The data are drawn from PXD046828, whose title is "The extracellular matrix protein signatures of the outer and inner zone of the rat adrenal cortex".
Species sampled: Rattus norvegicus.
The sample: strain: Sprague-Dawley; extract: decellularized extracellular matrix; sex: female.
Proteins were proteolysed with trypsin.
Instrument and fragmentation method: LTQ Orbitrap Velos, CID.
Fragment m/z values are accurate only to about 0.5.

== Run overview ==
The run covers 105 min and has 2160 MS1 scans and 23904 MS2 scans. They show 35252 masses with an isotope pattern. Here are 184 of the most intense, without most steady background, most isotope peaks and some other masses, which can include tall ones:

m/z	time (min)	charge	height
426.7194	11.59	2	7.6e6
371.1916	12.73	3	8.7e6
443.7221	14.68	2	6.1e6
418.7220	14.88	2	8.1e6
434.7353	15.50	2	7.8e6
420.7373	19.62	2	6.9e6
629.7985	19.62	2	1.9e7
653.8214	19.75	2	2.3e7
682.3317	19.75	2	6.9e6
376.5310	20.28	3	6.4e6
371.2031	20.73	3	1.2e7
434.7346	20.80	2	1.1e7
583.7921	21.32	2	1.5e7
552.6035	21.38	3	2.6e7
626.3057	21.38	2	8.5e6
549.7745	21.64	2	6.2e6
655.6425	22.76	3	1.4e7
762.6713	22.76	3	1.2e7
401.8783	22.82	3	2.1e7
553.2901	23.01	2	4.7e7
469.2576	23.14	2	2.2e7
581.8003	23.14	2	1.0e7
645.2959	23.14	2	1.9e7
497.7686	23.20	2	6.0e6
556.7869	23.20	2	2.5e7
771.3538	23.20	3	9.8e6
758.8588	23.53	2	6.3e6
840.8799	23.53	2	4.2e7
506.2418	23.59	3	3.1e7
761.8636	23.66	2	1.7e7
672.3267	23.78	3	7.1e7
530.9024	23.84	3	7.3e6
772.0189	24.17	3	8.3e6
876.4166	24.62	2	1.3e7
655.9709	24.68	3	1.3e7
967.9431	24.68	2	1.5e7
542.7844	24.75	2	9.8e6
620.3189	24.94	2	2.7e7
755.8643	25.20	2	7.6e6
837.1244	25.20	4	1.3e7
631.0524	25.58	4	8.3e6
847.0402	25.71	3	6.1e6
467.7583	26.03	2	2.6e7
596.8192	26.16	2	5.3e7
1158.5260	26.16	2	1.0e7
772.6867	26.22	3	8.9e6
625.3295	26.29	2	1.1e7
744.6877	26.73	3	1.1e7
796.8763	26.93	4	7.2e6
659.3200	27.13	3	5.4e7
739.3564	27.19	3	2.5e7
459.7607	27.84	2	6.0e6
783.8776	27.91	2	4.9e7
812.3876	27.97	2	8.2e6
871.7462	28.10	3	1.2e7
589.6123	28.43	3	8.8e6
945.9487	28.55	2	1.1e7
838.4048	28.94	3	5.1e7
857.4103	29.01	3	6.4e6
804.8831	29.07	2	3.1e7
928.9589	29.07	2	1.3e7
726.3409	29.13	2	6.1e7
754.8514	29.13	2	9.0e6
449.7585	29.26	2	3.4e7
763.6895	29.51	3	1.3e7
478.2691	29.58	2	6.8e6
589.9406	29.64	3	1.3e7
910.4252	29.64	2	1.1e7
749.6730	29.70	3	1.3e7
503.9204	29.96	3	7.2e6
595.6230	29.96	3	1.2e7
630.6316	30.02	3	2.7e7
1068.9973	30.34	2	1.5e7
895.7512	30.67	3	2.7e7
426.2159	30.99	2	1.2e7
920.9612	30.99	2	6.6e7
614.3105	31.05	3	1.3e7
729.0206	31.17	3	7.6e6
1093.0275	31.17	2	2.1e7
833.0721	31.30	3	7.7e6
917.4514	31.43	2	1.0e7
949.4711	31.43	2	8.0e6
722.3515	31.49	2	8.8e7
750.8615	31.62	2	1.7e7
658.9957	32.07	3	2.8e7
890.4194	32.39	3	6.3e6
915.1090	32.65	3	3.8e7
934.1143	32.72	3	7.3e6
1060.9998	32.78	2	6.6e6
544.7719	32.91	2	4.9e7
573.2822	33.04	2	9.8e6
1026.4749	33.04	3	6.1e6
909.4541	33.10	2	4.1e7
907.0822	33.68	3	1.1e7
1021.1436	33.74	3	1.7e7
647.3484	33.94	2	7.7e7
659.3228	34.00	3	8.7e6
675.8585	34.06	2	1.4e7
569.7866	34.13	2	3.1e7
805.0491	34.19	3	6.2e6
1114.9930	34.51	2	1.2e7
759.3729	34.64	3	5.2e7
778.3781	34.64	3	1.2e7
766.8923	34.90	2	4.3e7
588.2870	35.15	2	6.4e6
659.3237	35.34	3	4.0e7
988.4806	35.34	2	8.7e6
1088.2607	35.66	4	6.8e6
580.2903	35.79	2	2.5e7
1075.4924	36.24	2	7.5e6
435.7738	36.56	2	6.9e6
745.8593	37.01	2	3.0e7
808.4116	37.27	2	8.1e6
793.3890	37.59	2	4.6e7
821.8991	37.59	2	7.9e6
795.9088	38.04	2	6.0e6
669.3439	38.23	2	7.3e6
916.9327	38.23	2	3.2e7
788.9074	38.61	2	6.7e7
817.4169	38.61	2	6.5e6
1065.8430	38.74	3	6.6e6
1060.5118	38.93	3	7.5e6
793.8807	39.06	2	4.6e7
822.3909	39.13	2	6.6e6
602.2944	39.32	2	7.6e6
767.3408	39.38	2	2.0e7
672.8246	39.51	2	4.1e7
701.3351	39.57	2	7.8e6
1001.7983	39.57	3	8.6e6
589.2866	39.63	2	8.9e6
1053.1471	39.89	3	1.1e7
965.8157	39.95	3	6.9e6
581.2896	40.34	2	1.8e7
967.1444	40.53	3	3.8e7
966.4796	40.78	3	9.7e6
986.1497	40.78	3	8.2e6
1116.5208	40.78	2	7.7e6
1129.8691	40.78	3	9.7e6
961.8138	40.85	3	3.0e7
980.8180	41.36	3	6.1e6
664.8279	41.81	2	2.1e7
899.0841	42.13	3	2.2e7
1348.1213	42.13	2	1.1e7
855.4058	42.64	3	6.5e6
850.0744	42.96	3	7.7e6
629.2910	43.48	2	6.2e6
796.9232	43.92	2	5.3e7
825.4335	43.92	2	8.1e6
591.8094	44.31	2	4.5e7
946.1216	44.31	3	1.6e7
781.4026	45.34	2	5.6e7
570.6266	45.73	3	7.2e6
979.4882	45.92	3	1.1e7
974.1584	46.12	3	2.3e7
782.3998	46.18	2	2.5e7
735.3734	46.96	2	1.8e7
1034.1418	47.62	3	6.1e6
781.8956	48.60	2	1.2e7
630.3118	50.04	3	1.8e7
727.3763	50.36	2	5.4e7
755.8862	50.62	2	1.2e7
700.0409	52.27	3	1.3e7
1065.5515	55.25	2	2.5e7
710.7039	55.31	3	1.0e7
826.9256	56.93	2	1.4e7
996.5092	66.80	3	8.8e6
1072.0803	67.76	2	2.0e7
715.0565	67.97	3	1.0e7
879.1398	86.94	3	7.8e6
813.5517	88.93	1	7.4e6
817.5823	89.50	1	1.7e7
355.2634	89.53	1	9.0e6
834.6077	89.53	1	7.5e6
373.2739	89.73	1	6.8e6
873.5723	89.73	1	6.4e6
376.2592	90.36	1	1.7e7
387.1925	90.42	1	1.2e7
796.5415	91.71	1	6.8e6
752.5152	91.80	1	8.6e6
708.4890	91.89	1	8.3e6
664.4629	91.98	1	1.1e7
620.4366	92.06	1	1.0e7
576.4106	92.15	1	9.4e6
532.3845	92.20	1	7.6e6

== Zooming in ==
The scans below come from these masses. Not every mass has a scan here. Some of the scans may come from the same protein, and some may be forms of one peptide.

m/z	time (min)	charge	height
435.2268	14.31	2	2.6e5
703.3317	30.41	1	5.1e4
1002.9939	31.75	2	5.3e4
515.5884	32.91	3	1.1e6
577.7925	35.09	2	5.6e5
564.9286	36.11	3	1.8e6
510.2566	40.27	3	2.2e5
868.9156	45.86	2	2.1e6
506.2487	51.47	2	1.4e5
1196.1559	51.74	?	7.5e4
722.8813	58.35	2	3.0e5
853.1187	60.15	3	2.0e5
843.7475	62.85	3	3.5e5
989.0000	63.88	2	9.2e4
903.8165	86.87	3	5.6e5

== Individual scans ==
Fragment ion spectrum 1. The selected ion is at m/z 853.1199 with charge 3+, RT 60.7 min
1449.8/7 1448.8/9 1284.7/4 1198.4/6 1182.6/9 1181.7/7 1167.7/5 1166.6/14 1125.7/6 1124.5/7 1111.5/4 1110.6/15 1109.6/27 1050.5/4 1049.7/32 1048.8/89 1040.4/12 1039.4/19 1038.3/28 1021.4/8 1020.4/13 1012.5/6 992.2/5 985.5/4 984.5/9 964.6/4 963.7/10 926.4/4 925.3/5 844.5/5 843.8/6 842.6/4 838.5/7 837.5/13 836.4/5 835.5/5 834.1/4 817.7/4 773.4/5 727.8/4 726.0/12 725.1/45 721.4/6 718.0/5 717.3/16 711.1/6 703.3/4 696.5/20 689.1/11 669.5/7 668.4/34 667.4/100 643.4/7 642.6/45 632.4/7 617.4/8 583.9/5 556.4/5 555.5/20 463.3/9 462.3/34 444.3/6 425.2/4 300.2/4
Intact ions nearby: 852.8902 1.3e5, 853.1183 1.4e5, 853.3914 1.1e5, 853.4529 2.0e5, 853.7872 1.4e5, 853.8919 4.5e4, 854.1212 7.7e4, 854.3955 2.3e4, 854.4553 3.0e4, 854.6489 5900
What each peak is: y_22^2+ (1048.8); b_16^2+ (725.1); b_5 (462.3); y_11 (1109.6); b_15^2+ (696.5); y_11^2+ (555.5); y_15^2+ (717.3); y_11 13C (1110.6); y_12 (1166.6); y_14^2+ (689.1); y_20^2+ (963.7); b_5 13C (463.3); b_16 (1448.8); b_13 (1181.7); b_12 (1124.5); b_7 (632.4); b_16 13C (1449.8); b_5-H2O (444.3); y_10 (1012.5); y_12^2+ (583.9); y_12 13C (1167.7); y_21^2+ (992.2); b_17^2+ (773.4); y_8 (842.6)
Candidate sequences:
#1 GHP[+15.9949]GPLGPQGPIGPLGPP[+15.9949]GP[+15.9949]IGIP[+15.9949]GEK: 35%
Source protein: Collagen type IV alpha 4 chain (Col4a4, A0A8I6A9Z5), if the peptide is right

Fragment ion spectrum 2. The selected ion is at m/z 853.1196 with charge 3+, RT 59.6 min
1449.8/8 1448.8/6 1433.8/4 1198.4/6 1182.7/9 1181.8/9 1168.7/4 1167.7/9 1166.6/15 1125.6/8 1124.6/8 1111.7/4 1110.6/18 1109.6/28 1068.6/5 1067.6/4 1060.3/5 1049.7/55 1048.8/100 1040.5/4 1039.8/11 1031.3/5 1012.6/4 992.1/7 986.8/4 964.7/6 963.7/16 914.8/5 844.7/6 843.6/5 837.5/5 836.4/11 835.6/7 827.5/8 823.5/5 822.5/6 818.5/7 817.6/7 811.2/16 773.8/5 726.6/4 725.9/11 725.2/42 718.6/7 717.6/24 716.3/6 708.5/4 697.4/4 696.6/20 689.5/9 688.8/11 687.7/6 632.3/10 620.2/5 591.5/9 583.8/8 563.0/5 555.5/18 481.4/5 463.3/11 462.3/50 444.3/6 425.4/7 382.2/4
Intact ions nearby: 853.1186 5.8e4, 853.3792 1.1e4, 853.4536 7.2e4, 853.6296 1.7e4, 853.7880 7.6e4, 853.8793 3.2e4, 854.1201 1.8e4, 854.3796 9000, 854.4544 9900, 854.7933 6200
What each peak is: y_22^2+ (1048.8); b_5 (462.3); b_16^2+ (725.2); y_11 (1109.6); y_15^2+ (717.6); b_15^2+ (696.6); y_11^2+ (555.5); y_11 13C (1110.6); y_20^2+ (963.7); y_12 (1166.6); y_14^2+ (688.8); y_22-H2O^2+ (1039.8); b_5 13C (463.3); b_7 (632.3); y_12 13C (1167.7); b_13^2+ (591.5); b_12 (1124.6); y_12^2+ (583.8); y_21^2+ (992.1); y_17^2+ (822.5); b_5-H2O (444.3); b_16 (1448.8); b_12^2+ (563.0); y_10 (1012.6); y_15 (1433.8)
Candidate sequences:
#1 GHP[+15.9949]GPLGPQGPIGPLGPP[+15.9949]GP[+15.9949]IGIP[+15.9949]GEK: 30%
#2 GHP[+15.9949]GPLGPQGPIGPLGP[+15.9949]P[+15.9949]GPIGIP[+15.9949]GEK: 5%
Source protein: Collagen type IV alpha 4 chain (Col4a4, A0A8I6A9Z5), if the peptide is right

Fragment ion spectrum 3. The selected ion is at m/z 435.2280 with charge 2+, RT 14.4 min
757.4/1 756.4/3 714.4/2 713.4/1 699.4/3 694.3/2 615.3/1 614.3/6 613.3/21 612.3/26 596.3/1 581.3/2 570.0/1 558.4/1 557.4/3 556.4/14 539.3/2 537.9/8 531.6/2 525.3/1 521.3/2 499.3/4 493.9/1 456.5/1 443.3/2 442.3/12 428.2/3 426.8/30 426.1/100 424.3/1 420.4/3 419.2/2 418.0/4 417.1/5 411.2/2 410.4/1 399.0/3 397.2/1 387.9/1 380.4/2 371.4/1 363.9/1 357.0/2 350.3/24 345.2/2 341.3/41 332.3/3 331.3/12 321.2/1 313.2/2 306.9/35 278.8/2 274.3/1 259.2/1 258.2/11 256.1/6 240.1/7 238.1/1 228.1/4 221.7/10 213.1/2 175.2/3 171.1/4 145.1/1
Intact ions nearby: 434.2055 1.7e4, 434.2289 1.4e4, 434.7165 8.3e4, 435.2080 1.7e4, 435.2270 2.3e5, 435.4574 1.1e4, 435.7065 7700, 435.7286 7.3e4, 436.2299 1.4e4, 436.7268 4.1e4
What each peak is: precursor-H2O^2+ (426.1); y_7-H2O^2+ (341.3); y_6^2+ (306.9); y_6 (612.3); y_7^2+ (350.3); y_4 (442.3); b_3 (258.2); y_4^2+ (221.7); b_3-H2O (240.1); b_2 (171.1); y_5 (499.3); b_5 (428.2); y_8 (756.4); y_7 (699.4); y_1 (175.2); y_4 13C (443.3); y_8 13C (757.4)
Candidate sequences:
#1 IGSP[+15.9949]GPP[+15.9949]GR: 75%
Source protein: Collagen type IV alpha 4 chain (Col4a4, A0A8I6A9Z5), if the peptide is right

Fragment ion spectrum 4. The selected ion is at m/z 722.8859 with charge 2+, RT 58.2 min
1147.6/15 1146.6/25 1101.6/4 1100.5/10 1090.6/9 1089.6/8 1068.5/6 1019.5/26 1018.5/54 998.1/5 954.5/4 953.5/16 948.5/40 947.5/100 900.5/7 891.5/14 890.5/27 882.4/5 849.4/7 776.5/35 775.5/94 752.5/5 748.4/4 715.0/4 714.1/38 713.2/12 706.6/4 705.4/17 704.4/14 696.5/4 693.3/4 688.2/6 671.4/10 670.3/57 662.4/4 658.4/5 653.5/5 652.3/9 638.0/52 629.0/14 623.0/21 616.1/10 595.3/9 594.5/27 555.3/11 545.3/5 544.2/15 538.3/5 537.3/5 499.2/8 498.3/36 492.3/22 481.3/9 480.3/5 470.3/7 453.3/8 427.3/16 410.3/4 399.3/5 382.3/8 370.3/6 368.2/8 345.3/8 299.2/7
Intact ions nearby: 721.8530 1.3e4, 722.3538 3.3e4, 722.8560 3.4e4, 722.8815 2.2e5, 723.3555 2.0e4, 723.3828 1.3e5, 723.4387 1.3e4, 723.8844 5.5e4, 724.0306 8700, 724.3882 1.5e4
What each peak is: y_9 (947.5); y_7 (775.5); b_8 (670.3); y_10 (1018.5); y_13^2+ (638.0); y_9 13C (948.5); precursor-H2O^2+ (714.1); b_6 (498.3); y_7 13C (776.5); y_8 (890.5); y_10 13C (1019.5); y_12 (1146.6); y_4 (492.3); b_11 (953.5); b_5 (427.3); y_12 13C (1147.6); y_13-H2O^2+ (629.0); y_8 13C (891.5); b_7 (555.3); b_8 13C (671.4); b_12 (1100.5); b_6-NH3 (481.3); b_8-H2O (652.3); y_3 (345.3); y_11 (1089.6); b_6 13C (499.2); a_6 (470.3); b_3 (299.2); b_7-NH3 (538.3); b_6-H2O (480.3); a_5 (399.3); b_8-H2O 13C (653.5); b_7-H2O (537.3); y_6 (662.4); b_11 13C (954.5); b_12 13C (1101.6); b_5-NH3 (410.3)
Candidate sequences:
#1 GIQGAAGDP[+15.9949]GLFGLR: 90%
Source protein: Collagen type IV alpha 4 chain (Col4a4, A0A8I6A9Z5)

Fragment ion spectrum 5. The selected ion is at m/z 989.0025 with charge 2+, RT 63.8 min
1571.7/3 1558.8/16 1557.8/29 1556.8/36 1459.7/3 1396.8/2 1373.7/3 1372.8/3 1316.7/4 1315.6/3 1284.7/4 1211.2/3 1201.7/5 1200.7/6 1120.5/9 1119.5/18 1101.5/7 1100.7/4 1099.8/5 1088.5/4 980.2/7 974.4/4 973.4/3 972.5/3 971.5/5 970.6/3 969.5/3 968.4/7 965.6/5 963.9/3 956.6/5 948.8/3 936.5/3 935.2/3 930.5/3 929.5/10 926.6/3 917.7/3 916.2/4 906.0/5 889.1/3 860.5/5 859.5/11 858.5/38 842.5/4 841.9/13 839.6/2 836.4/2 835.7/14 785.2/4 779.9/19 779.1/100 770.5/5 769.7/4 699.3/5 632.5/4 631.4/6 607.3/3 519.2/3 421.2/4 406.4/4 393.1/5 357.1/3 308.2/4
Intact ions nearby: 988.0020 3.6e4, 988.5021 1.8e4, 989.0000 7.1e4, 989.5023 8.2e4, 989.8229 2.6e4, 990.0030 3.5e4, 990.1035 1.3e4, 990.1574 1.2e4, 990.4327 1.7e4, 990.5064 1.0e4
What each peak is: y_16^2+ (779.1); y_8 (858.5); y_16 (1556.8); y_16 13C (1557.8); b_12 (1119.5); y_17^2+ (835.7); y_8 13C (859.5); y_9 (929.5); b_12 13C (1120.5); y_10-H2O (968.4); b_12-H2O (1101.5); y_12 (1200.7); y_12 13C (1201.7); a_4 (393.1); b_4 (421.2); b_3 (308.2); y_9 13C (930.5); y_5 (519.2); y_13 (1315.6); y_14 (1372.8); b_16 (1571.7); b_10-H2O (973.4); y_15 (1459.7)
Candidate sequences:
#1 SGYIPSGDTLGAPELLSSGR: 99%
Source protein: Tensin 1 (Tns1, A0A8I6A656)

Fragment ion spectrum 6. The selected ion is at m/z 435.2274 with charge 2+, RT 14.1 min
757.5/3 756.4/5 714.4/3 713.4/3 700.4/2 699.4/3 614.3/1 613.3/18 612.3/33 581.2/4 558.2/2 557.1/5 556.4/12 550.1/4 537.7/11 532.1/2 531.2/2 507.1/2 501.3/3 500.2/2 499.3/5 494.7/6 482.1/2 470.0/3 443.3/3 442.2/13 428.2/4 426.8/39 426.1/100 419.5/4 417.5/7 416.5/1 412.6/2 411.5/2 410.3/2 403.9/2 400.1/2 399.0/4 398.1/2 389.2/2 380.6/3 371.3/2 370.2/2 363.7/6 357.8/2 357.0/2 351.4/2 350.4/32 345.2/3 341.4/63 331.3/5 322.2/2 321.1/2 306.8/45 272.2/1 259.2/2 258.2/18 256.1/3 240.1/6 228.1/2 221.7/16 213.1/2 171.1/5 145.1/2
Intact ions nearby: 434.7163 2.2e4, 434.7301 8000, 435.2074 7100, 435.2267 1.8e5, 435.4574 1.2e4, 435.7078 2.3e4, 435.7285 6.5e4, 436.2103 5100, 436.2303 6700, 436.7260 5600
What each peak is: precursor-H2O^2+ (426.1); y_7-H2O^2+ (341.4); y_6^2+ (306.8); y_6 (612.3); y_7^2+ (350.4); y_6 13C (613.3); b_3 (258.2); y_4^2+ (221.7); y_4 (442.2); b_3-H2O (240.1); y_8 (756.4); b_2 (171.1); y_5 (499.3); b_5 (428.2); y_7 (699.4); y_4 13C (443.3); y_8 13C (757.5); y_3 (345.2); b_4 (371.3); y_7 13C (700.4); y_5 13C (500.2)
Candidate sequences:
#1 IGSP[+15.9949]GPP[+15.9949]GR: 75%
Source protein: Collagen type IV alpha 4 chain (Col4a4, A0A8I6A9Z5), if the peptide is right

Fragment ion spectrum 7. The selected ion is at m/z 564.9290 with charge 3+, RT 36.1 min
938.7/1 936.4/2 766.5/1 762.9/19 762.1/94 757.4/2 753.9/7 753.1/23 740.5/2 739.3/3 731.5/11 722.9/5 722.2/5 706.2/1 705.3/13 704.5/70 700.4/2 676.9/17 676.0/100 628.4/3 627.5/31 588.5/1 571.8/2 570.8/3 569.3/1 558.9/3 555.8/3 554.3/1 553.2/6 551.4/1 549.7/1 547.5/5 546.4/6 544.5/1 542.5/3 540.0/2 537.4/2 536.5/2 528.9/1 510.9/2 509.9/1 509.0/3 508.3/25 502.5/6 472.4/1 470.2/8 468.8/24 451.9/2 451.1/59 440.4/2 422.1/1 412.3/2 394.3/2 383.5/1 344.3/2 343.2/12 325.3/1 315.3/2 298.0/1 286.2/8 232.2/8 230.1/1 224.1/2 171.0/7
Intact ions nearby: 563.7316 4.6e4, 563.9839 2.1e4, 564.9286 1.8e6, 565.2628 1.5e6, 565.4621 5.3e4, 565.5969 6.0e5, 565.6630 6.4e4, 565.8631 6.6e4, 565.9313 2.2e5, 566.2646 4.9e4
What each peak is: y_13^2+ (676.0); y_15^2+ (762.1); y_14^2+ (704.5); y_13^3+ (451.1); y_12^2+ (627.5); y_15^3+ (508.3); y_9^2+ (468.8); y_15-H2O^2+ (753.1); b_4 (343.2); b_15^2+ (731.5); y_14^3+ (470.2); b_3 (286.2); y_2 (232.2); b_2 (171.0); b_6 (553.2); y_11^2+ (570.8); y_10^2+ (542.5); b_8-H2O (739.3); b_5 (440.4); b_6 13C (554.3)
Candidate sequences:
#1 GLDGPP[+15.9949]GFP[+15.9949]GPHGQDGR: 75%
Source protein: Collagen type IV alpha 4 chain (Col4a4, A0A8I6A9Z5), if the peptide is right

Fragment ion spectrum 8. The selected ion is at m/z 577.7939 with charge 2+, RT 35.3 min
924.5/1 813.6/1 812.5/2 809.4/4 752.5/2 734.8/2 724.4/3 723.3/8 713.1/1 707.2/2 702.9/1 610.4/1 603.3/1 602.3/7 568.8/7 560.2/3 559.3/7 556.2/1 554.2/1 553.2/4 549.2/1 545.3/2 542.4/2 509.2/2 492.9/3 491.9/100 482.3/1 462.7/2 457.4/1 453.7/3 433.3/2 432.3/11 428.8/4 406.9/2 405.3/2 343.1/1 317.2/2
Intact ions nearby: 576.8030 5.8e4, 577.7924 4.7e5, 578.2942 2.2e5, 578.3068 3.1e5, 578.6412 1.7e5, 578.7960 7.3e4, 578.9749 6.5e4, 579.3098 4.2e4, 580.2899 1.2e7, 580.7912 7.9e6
What each peak is: y_10^2+ (491.9); y_4 (432.3); b_8 (723.3); precursor-H2O^2+ (568.8); y_6 (602.3); b_6 (553.2); b_8 13C (724.4); y_8 (812.5); y_4 13C (433.3); y_5 (545.3); y_6 13C (603.3); y_8 13C (813.6); b_6 13C (554.2)
Candidate sequences:
#1 GDP[+15.9949]GPLGLP[+15.9949]GSR: 75%
Source protein: Collagen type IV alpha 4 chain (Col4a4, A0A8I6A9Z5), if the peptide is right

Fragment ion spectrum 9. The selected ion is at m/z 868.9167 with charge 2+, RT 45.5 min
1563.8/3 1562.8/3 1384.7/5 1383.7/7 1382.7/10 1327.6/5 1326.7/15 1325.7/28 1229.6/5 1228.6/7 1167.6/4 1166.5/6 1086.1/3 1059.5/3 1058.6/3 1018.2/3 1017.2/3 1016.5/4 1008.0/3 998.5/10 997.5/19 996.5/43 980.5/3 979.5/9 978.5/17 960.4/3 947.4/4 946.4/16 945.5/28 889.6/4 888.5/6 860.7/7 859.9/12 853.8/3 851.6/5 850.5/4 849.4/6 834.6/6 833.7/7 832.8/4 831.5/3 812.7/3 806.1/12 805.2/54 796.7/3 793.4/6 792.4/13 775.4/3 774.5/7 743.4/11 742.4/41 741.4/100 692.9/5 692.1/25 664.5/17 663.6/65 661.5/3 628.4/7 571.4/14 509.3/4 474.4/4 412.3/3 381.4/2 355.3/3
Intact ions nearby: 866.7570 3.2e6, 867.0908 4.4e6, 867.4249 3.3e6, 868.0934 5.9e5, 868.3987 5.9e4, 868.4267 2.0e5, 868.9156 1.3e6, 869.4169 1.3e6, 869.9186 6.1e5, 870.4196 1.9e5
What each peak is: y_7 (741.4); y_13^2+ (663.6); y_16^2+ (805.2); b_11 (996.5); y_7 13C (742.4); y_9 (945.5); y_13 (1325.7); y_14^2+ (692.1); b_11 13C (997.5); b_11-H2O (978.5); y_9 13C (946.4); y_13 13C (1326.7); y_5 (571.4); b_9 (792.4); precursor-H2O^2+ (859.9); y_14 (1382.7); b_11-H2O 13C (979.5); y_12 (1228.6); y_6 (628.4); b_9-H2O (774.5); y_14 13C (1383.7); b_9 13C (793.4); b_13 (1166.5); b_10 (849.4); y_8 (888.5); y_12 13C (1229.6); y_8 13C (889.6); y_4 (474.4); b_6 (509.3); b_13 13C (1167.6); y_10 (1058.6); b_4 (355.3); b_9-H2O 13C (775.4); b_5 (412.3); b_17 13C (1563.8); b_17 (1562.8); b_10-H2O (831.5); y_10 13C (1059.5)
Candidate sequences:
#1 AGPEGPP[+15.9949]GLGFP[+15.9949]GPP[+15.9949]GER: 70%
Source protein: Collagen type IV alpha 4 chain (Col4a4, A0A8I6A9Z5), if the peptide is right

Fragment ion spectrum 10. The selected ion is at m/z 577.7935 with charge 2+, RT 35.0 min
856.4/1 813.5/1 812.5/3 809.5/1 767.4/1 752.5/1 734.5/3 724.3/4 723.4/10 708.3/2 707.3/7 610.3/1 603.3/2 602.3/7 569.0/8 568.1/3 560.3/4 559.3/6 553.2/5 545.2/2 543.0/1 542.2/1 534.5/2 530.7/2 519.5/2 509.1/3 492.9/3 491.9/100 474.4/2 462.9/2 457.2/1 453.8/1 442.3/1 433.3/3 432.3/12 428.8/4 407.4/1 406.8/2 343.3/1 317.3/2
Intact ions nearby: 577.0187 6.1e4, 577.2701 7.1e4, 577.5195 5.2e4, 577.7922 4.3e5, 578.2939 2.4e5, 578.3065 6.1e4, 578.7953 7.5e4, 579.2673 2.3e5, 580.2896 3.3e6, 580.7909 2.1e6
What each peak is: y_10^2+ (491.9); y_4 (432.3); b_8 (723.4); precursor-H2O^2+ (569.0); y_6 (602.3); b_6 (553.2); b_8 13C (724.3); y_4 13C (433.3); y_8 (812.5); y_6 13C (603.3); y_8 13C (813.5)
Candidate sequences:
#1 GDP[+15.9949]GPLGLP[+15.9949]GSR: 40%
Source protein: Collagen type IV alpha 4 chain (Col4a4, A0A8I6A9Z5), if the peptide is right

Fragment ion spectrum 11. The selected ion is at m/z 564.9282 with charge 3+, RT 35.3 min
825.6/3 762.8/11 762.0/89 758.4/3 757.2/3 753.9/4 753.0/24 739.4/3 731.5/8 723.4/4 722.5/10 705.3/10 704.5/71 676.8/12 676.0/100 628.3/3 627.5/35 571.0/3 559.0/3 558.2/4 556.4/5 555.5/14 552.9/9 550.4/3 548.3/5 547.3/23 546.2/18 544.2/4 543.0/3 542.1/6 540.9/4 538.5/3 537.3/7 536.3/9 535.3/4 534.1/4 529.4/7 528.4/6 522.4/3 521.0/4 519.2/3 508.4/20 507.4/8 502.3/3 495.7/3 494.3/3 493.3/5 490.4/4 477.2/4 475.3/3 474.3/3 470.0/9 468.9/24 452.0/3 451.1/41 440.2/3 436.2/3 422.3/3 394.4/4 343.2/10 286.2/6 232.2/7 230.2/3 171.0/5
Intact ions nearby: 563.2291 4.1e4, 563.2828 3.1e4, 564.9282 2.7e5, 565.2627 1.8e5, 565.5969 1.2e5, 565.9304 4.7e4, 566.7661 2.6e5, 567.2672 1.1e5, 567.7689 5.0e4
What each peak is: y_13^2+ (676.0); y_15^2+ (762.0); y_14^2+ (704.5); y_13^3+ (451.1); y_12^2+ (627.5); y_15-H2O^2+ (753.0); y_9^2+ (468.9); y_15^3+ (508.4); y_16^3+ (546.2); b_4 (343.2); b_15-H2O^2+ (722.5); y_2 (232.2); b_3 (286.2); b_2 (171.0); b_6-H2O (535.3); b_5 (440.2)
Candidate sequences:
#1 GLDGPP[+15.9949]GFP[+15.9949]GPHGQDGR: 70%
#2 GLDGPP[+15.9949]GFPGP[+15.9949]HGQDGR: 5%
Source protein: Collagen type IV alpha 4 chain (Col4a4, A0A8I6A9Z5), if the peptide is right

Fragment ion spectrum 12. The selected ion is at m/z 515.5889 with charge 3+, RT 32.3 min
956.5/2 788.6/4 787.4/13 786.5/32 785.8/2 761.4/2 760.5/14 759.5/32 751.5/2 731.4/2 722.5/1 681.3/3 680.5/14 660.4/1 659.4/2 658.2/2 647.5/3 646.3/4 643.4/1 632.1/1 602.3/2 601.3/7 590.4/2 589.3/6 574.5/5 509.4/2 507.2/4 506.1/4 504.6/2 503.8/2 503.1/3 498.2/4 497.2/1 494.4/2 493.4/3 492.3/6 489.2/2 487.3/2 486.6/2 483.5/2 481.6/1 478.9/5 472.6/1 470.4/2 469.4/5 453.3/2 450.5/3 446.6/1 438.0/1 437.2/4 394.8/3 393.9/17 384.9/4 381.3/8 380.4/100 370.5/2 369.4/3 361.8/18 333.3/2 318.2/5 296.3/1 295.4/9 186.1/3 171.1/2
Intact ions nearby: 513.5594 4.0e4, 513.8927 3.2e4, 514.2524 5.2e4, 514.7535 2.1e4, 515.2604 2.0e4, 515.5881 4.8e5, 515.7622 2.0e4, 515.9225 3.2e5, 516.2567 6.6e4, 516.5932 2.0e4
What each peak is: y_7^2+ (380.4); b_8 (786.5); y_7 (759.5); b_8^2+ (393.9); y_13^2+ (680.5); y_7 13C (760.5); b_8 13C (787.4); y_5^2+ (295.4); y_5 (589.3); y_4 (492.3); b_10^2+ (478.9); y_6 (646.3); b_2 (186.1); b_10 (956.5); y_5 13C (590.4)
Candidate sequences:
#1 GKP[+15.9949]GM[+15.9949]P[+15.9949]GIP[+15.9949]GPP[+15.9949]GFR: 60%
Source protein: Collagen type IV alpha 4 chain (Col4a4, A0A8I6A9Z5), if the peptide is right

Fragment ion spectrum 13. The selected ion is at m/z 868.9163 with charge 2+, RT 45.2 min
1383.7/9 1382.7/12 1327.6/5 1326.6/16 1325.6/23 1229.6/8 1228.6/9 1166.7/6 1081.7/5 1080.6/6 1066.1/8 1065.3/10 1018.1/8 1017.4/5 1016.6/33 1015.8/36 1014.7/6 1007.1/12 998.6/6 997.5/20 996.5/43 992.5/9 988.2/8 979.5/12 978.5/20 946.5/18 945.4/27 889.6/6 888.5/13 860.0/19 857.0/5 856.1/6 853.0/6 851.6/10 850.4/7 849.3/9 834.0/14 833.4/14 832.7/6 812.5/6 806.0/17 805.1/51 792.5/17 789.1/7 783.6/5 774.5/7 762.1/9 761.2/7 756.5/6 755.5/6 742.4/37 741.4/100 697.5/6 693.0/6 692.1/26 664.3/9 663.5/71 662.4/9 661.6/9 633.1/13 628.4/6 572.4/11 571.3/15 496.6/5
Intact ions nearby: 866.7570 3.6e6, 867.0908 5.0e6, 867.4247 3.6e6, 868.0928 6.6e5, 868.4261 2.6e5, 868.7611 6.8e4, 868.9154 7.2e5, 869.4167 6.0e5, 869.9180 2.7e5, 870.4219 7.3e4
What each peak is: y_7 (741.4); y_13^2+ (663.5); y_16^2+ (805.1); b_11 (996.5); y_7 13C (742.4); y_9 (945.4); y_14^2+ (692.1); y_13 (1325.6); b_11-H2O (978.5); b_11 13C (997.5); precursor-H2O^2+ (860.0); y_9 13C (946.5); b_9 (792.5); y_13 13C (1326.6); y_5 (571.3); y_17^2+ (833.4); y_8 (888.5); y_14 (1382.7); b_11-H2O 13C (979.5); y_12 (1228.6); b_10 (849.3); y_14 13C (1383.7); y_12 13C (1229.6); b_9-H2O (774.5); y_6 (628.4); b_13 (1166.7); y_15^2+ (756.5); y_8 13C (889.6)
Candidate sequences:
#1 AGPEGPP[+15.9949]GLGFP[+15.9949]GPP[+15.9949]GER: 70%
Source protein: Collagen type IV alpha 4 chain (Col4a4, A0A8I6A9Z5), if the peptide is right

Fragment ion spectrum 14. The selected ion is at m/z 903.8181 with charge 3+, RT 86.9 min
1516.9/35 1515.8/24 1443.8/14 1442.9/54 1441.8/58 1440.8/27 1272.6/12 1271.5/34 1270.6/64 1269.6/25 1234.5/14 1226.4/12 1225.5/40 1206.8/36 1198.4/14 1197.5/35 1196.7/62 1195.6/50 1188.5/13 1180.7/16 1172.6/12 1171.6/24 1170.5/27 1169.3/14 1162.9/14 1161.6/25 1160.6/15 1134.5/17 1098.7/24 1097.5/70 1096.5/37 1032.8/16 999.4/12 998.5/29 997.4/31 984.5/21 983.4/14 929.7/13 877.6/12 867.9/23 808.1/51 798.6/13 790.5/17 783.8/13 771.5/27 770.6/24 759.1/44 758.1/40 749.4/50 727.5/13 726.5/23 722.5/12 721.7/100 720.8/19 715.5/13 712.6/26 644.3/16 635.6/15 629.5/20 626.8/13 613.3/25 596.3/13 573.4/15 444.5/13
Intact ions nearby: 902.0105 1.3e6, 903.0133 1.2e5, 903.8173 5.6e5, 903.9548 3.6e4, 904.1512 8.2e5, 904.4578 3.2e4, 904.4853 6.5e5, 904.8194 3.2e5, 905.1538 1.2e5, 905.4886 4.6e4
What each peak is: none made
Candidate sequences: no peptide assigned

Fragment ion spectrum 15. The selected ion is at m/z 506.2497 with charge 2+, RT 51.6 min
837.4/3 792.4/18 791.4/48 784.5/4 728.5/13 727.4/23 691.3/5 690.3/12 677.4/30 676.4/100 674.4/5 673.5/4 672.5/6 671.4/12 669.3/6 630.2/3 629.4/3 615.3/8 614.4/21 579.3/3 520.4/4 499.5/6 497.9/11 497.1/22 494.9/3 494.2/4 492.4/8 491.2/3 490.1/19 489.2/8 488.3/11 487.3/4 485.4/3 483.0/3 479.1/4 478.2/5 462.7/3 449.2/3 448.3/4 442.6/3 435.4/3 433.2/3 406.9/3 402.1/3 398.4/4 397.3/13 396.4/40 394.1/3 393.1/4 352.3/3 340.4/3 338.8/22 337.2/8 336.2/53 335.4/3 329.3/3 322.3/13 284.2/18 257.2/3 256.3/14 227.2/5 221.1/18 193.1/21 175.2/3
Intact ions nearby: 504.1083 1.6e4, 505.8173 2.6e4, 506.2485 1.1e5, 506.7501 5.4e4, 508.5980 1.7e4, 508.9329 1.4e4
What each peak is: y_6 (676.4); b_3 (336.2); y_7 (791.4); y_7^2+ (396.4); y_6 13C (677.4); precursor-H2O^2+ (497.1); y_6^2+ (338.8); a_2 (193.1); y_7 13C (792.4); b_2 (221.1); y_2 (322.3); b_7 (690.3); y_4 (492.4); b_7 13C (691.3); y_5 (579.3); y_3 (435.4); y_1 (175.2); b_4 (433.2); b_8 (837.4)
Candidate sequences:
#1 GYDPSGLFR: 99%
Source protein: Tensin 1 (Tns1, A0A8I6A656)

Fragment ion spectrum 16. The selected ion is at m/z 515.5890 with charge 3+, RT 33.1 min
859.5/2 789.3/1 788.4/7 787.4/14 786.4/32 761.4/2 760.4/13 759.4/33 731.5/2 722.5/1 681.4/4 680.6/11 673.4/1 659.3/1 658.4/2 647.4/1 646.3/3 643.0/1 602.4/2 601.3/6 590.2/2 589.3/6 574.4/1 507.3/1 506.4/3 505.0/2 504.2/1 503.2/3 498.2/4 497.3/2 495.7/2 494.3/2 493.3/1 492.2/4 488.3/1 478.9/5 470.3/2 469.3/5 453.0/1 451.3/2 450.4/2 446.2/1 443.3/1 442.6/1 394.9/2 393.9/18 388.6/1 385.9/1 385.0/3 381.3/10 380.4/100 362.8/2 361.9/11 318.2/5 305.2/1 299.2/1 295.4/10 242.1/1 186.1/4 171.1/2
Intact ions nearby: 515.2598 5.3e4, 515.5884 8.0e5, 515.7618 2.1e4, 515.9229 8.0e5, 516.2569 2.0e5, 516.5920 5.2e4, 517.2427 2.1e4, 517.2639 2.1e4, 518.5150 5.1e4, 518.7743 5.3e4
What each peak is: y_7^2+ (380.4); y_7 (759.4); b_8 (786.4); b_8^2+ (393.9); b_8 13C (787.4); y_7 13C (760.4); y_13^2+ (680.6); y_5^2+ (295.4); y_5 (589.3); b_10^2+ (478.9); y_4 (492.2); b_2 (186.1); b_5 (503.2); y_6 (646.3); b_9^2+ (450.4); y_5 13C (590.2); y_4 13C (493.3); y_6 13C (647.4); b_5 13C (504.2)
Candidate sequences:
#1 GKP[+15.9949]GM[+15.9949]P[+15.9949]GIP[+15.9949]GPP[+15.9949]GFR: 70%
Source protein: Collagen type IV alpha 4 chain (Col4a4, A0A8I6A9Z5), if the peptide is right

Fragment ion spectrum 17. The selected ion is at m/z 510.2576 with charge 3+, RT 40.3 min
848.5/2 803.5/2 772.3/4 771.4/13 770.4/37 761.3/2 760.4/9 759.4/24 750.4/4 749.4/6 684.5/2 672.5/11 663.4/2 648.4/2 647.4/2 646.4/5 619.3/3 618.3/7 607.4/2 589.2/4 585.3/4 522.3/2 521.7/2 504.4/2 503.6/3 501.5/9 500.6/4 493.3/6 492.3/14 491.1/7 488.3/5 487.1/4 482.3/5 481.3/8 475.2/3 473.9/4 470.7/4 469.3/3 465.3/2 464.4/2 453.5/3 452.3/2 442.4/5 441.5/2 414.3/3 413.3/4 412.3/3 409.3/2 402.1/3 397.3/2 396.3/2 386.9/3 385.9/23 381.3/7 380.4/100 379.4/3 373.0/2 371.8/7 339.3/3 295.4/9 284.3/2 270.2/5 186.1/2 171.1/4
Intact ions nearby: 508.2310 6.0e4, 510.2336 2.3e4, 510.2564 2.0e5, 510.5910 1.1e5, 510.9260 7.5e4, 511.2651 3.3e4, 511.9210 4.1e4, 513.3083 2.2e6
What each peak is: y_7^2+ (380.4); b_8 (770.4); y_7 (759.4); b_8^2+ (385.9); y_4 (492.3); b_8 13C (771.4); y_13^2+ (672.5); y_5^2+ (295.4); y_7 13C (760.4); y_4 13C (493.3); y_6 (646.4); b_10^2+ (470.7); y_4-NH3 (475.2); y_9^2+ (465.3); b_2 (186.1); y_6 13C (647.4)
Candidate sequences:
#1 GKP[+15.9949]GMP[+15.9949]GIP[+15.9949]GPP[+15.9949]GFR: 70%
Source protein: Collagen type IV alpha 4 chain (Col4a4, A0A8I6A9Z5), if the peptide is right

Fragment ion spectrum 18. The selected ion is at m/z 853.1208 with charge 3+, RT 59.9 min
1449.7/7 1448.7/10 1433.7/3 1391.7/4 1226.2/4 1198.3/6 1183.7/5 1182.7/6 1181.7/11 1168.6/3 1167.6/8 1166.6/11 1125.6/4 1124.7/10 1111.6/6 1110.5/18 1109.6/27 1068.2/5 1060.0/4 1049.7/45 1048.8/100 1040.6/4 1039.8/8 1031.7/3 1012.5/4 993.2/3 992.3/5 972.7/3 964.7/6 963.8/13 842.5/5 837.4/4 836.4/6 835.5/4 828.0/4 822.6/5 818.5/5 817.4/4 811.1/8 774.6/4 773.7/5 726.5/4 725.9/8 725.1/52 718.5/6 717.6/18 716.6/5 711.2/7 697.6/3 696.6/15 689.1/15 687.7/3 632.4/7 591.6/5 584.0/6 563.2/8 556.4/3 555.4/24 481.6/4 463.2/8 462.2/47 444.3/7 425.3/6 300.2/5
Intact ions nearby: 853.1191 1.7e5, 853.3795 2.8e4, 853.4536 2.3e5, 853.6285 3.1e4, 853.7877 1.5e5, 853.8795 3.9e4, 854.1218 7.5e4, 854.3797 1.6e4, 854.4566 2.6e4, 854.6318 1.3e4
What each peak is: y_22^2+ (1048.8); b_16^2+ (725.1); b_5 (462.2); y_11 (1109.6); y_11^2+ (555.4); y_11 13C (1110.5); y_15^2+ (717.6); b_15^2+ (696.6); y_14^2+ (689.1); y_20^2+ (963.8); y_12 (1166.6); b_13 (1181.7); b_12 (1124.7); b_16 (1448.7); b_12^2+ (563.2); y_22-H2O^2+ (1039.8); y_12 13C (1167.6); b_5 13C (463.2); b_7 (632.4); b_5-H2O (444.3); b_16 13C (1449.7); y_12^2+ (584.0); b_13 13C (1182.7); y_8 (842.5); y_17^2+ (822.6); b_13^2+ (591.6); y_21^2+ (992.3); b_15 (1391.7); y_10 (1012.5); y_15 (1433.7)
Candidate sequences:
#1 GHP[+15.9949]GPLGPQGPIGPLGPP[+15.9949]GP[+15.9949]IGIP[+15.9949]GEK: 40%
Source protein: Collagen type IV alpha 4 chain (Col4a4, A0A8I6A9Z5), if the peptide is right

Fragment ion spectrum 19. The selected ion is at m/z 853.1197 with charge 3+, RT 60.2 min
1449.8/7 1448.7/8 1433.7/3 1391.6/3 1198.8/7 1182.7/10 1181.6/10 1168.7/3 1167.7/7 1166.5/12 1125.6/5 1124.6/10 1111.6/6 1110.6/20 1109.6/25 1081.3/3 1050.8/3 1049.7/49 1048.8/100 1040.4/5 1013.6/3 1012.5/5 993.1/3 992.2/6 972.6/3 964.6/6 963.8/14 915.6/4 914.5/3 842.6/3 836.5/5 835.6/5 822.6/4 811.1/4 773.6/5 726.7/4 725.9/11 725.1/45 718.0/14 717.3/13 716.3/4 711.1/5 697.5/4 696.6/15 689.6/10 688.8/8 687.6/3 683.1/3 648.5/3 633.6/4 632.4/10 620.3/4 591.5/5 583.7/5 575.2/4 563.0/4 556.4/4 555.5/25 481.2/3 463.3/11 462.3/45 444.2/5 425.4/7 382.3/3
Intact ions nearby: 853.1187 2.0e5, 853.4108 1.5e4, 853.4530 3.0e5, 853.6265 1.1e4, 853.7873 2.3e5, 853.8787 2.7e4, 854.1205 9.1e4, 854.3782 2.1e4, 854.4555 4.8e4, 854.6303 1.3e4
What each peak is: y_22^2+ (1048.8); b_5 (462.3); b_16^2+ (725.1); y_11 (1109.6); y_11^2+ (555.5); y_11 13C (1110.6); b_15^2+ (696.6); y_20^2+ (963.8); y_15^2+ (717.3); y_12 (1166.5); b_5 13C (463.3); b_13 (1181.6); b_7 (632.4); b_12 (1124.6); b_16 (1448.7); y_12 13C (1167.7); b_16 13C (1449.8); y_21^2+ (992.2); b_5-H2O (444.2); b_17^2+ (773.6); b_13^2+ (591.5); y_10 (1012.5); b_12^2+ (563.0); y_17^2+ (822.6); b_15 (1391.6); y_10 13C (1013.6); y_15 (1433.7); b_10 (914.5)
Candidate sequences:
#1 GHP[+15.9949]GPLGPQGPIGPLGPP[+15.9949]GP[+15.9949]IGIP[+15.9949]GEK: 35%
Source protein: Collagen type IV alpha 4 chain (Col4a4, A0A8I6A9Z5), if the peptide is right

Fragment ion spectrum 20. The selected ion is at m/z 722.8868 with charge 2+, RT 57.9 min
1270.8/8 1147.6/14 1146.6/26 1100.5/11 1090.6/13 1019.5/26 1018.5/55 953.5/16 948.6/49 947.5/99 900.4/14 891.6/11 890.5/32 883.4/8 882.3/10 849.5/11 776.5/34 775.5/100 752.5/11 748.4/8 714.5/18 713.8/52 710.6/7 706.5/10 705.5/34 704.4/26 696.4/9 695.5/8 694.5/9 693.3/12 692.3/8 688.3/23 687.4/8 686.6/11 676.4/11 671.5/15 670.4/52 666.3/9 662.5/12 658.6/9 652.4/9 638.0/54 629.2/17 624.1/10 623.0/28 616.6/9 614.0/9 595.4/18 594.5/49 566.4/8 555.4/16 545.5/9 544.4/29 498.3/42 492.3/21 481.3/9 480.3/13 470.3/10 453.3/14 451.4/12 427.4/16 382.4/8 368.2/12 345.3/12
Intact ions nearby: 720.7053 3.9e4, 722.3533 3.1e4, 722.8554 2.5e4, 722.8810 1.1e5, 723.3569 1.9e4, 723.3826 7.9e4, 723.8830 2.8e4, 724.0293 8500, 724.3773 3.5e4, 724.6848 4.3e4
The same precursor as scan 4 and at about the same time. The peaks in common include that scan's y_4, y_6, y_7, y_8, y_9, y_10, y_12 and y_13^2+.
What each peak is: y_7 (775.5); y_9 (947.5); y_10 (1018.5); y_13^2+ (638.0); precursor-H2O^2+ (713.8); b_8 (670.4); y_9 13C (948.6); b_6 (498.3); y_7 13C (776.5); y_8 (890.5); y_10 13C (1019.5); y_12 (1146.6); y_4 (492.3); b_5 (427.4); b_11 (953.5); b_7 (555.4); b_8 13C (671.5); y_12 13C (1147.6); b_6-H2O (480.3); y_3 (345.3); y_6 (662.5); b_12 (1100.5); y_8 13C (891.6); a_6 (470.3); b_8-H2O (652.4)
Candidate sequences:
#1 GIQGAAGDP[+15.9949]GLFGLR: 90%
Source protein: Collagen type IV alpha 4 chain (Col4a4, A0A8I6A9Z5)

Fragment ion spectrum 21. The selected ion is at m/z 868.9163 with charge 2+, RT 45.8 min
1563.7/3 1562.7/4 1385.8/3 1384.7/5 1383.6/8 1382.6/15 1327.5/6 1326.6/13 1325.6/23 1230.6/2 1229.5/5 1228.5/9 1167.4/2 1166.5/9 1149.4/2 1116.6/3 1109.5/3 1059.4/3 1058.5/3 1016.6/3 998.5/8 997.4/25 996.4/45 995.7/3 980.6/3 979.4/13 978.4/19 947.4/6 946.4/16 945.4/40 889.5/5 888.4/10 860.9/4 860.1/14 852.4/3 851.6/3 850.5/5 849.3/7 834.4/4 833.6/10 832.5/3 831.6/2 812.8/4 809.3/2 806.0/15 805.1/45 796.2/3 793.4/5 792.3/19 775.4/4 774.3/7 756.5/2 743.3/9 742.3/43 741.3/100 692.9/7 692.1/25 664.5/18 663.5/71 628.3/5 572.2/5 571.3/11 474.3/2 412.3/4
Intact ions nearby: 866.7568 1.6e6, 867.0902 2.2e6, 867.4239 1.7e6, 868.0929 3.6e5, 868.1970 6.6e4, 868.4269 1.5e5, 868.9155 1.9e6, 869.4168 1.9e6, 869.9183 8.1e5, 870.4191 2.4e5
What each peak is: y_7 (741.3); y_13^2+ (663.5); b_11 (996.4); y_16^2+ (805.1); y_7 13C (742.3); y_9 (945.4); y_14^2+ (692.1); b_11 13C (997.4); y_13 (1325.6); b_11-H2O (978.4); b_9 (792.3); y_9 13C (946.4); y_14 (1382.6); precursor-H2O^2+ (860.1); y_13 13C (1326.6); b_11-H2O 13C (979.4); y_5 (571.3); y_17^2+ (833.6); y_8 (888.4); y_12 (1228.5); b_13 (1166.5); y_14 13C (1383.6); b_10 (849.3); b_9-H2O (774.3); b_9 13C (793.4); y_8 13C (889.5); y_12 13C (1229.5); y_5 13C (572.2); y_6 (628.3); b_9-H2O 13C (775.4); b_17 (1562.7); y_10 (1058.5); b_12 (1109.5); b_17 13C (1563.7); b_13 13C (1167.4); y_15^2+ (756.5); y_4 (474.3); b_13-NH3 (1149.4)
Candidate sequences:
#1 AGPEGPP[+15.9949]GLGFP[+15.9949]GPP[+15.9949]GER: 70%
Source protein: Collagen type IV alpha 4 chain (Col4a4, A0A8I6A9Z5), if the peptide is right

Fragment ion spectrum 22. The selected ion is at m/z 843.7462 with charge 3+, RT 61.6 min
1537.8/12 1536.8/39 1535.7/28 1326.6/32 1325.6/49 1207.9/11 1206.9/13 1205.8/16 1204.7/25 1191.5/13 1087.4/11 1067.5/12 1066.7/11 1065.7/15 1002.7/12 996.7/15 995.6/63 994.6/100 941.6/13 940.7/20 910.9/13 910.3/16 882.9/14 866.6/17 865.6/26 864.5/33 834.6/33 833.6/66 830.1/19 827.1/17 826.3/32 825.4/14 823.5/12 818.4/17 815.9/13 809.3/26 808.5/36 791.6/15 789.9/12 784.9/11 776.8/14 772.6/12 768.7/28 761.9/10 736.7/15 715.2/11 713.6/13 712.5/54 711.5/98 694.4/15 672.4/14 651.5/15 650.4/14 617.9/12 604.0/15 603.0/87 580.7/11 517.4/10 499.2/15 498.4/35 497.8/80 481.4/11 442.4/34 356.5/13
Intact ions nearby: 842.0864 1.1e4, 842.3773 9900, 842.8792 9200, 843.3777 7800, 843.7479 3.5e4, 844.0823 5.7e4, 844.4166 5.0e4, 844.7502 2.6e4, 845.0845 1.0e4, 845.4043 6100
What each peak is: y_10 (994.6); y_7 (711.5); y_12^2+ (603.0); y_10^2+ (497.8); y_16^2+ (833.6); y_10 13C (995.6); y_7 13C (712.5); b_13 (1325.6); y_4 (442.4); b_9 (864.5); b_13 13C (1326.6); b_15^2+ (768.7); b_15 (1535.7); y_12 (1204.7); y_18^2+ (940.7); y_12 13C (1205.8); b_18^2+ (910.3); y_7-NH3 (694.4); b_7 (650.4); b_16-H2O^2+ (815.9); y_7^2+ (356.5); y_21^2+ (1087.4)
Candidate sequences:
#1 GEP[+15.9949]GPPVDVDSC[+57.0215]VPIP[+15.9949]GLP[+15.9949]GVP[+15.9949]GPR: 30%
Source protein: Collagen type IV alpha 4 chain (Col4a4, A0A8I6A9Z5), if the peptide is right

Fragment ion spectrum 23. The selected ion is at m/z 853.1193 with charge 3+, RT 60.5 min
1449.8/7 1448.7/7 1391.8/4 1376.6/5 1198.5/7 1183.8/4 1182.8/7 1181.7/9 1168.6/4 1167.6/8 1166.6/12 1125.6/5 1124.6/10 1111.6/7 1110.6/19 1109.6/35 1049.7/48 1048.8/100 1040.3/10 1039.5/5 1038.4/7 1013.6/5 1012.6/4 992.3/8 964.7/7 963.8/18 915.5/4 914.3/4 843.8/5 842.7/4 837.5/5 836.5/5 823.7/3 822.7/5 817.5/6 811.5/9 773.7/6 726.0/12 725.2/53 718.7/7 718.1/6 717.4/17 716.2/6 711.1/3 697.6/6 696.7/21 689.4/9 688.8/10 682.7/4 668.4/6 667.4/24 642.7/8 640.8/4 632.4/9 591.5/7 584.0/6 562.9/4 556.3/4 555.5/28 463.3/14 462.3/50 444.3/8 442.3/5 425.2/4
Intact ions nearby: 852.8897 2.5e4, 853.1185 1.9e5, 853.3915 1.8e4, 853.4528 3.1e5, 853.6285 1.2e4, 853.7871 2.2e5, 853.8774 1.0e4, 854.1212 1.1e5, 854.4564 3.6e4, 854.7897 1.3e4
What each peak is: y_22^2+ (1048.8); b_16^2+ (725.2); b_5 (462.3); y_11 (1109.6); y_11^2+ (555.5); b_15^2+ (696.7); y_11 13C (1110.6); y_20^2+ (963.8); y_15^2+ (717.4); b_5 13C (463.3); y_12 (1166.6); b_12 (1124.6); y_14^2+ (688.8); b_13 (1181.7); b_7 (632.4); y_12 13C (1167.6); b_5-H2O (444.3); y_21^2+ (992.3); b_13 13C (1182.8); b_16 13C (1449.8); b_13^2+ (591.5); b_16 (1448.7); y_12^2+ (584.0); b_17^2+ (773.7); y_17^2+ (822.7); b_12 13C (1125.6); b_15 (1391.8); y_10 (1012.6); b_12^2+ (562.9)
Candidate sequences:
#1 GHPGP[+15.9949]LGPQGPIGPLGPP[+15.9949]GP[+15.9949]IGIP[+15.9949]GEK: 30%
#2 GHP[+15.9949]GPLGPQGPIGPLGP[+15.9949]P[+15.9949]GP[+15.9949]IGIPGEK: 5%
Source protein: Collagen type IV alpha 4 chain (Col4a4, A0A8I6A9Z5), if the peptide is right

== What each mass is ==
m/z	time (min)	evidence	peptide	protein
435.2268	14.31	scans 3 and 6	IGSP[+15.9949]GPP[+15.9949]GR (uncertain)	Col4a4, if the peptide is right
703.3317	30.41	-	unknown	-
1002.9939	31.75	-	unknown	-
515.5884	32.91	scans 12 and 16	GKP[+15.9949]GM[+15.9949]P[+15.9949]GIP[+15.9949]GPP[+15.9949]GFR (uncertain)	Col4a4, if the peptide is right
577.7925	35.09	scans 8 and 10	GDP[+15.9949]GPLGLP[+15.9949]GSR (uncertain)	Col4a4, if the peptide is right
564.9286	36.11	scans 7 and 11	GLDGPP[+15.9949]GFP[+15.9949]GPHGQDGR (uncertain)	Col4a4, if the peptide is right
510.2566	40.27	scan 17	GKP[+15.9949]GMP[+15.9949]GIP[+15.9949]GPP[+15.9949]GFR (uncertain)	Col4a4, if the peptide is right
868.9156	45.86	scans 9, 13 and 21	AGPEGPP[+15.9949]GLGFP[+15.9949]GPP[+15.9949]GER (uncertain)	Col4a4, if the peptide is right
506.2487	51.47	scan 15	GYDPSGLFR	Tns1
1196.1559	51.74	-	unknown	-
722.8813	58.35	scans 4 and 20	GIQGAAGDP[+15.9949]GLFGLR	Col4a4
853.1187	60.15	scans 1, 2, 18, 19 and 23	GHP[+15.9949]GPLGPQGPIGPLGPP[+15.9949]GP[+15.9949]IGIP[+15.9949]GEK (only a guess)	Col4a4, if the peptide is right
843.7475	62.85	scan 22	GEP[+15.9949]GPPVDVDSC[+57.0215]VPIP[+15.9949]GLP[+15.9949]GVP[+15.9949]GPR (only a guess)	Col4a4, if the peptide is right
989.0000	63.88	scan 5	SGYIPSGDTLGAPELLSSGR	Tns1
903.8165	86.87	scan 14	unknown	-

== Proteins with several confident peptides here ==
- Scans 5 and 15: 2 peptides of Tensin 1 (Tns1, A0A8I6A656). These scans cover residues 783-791 and 949-968 of its 1916 residues.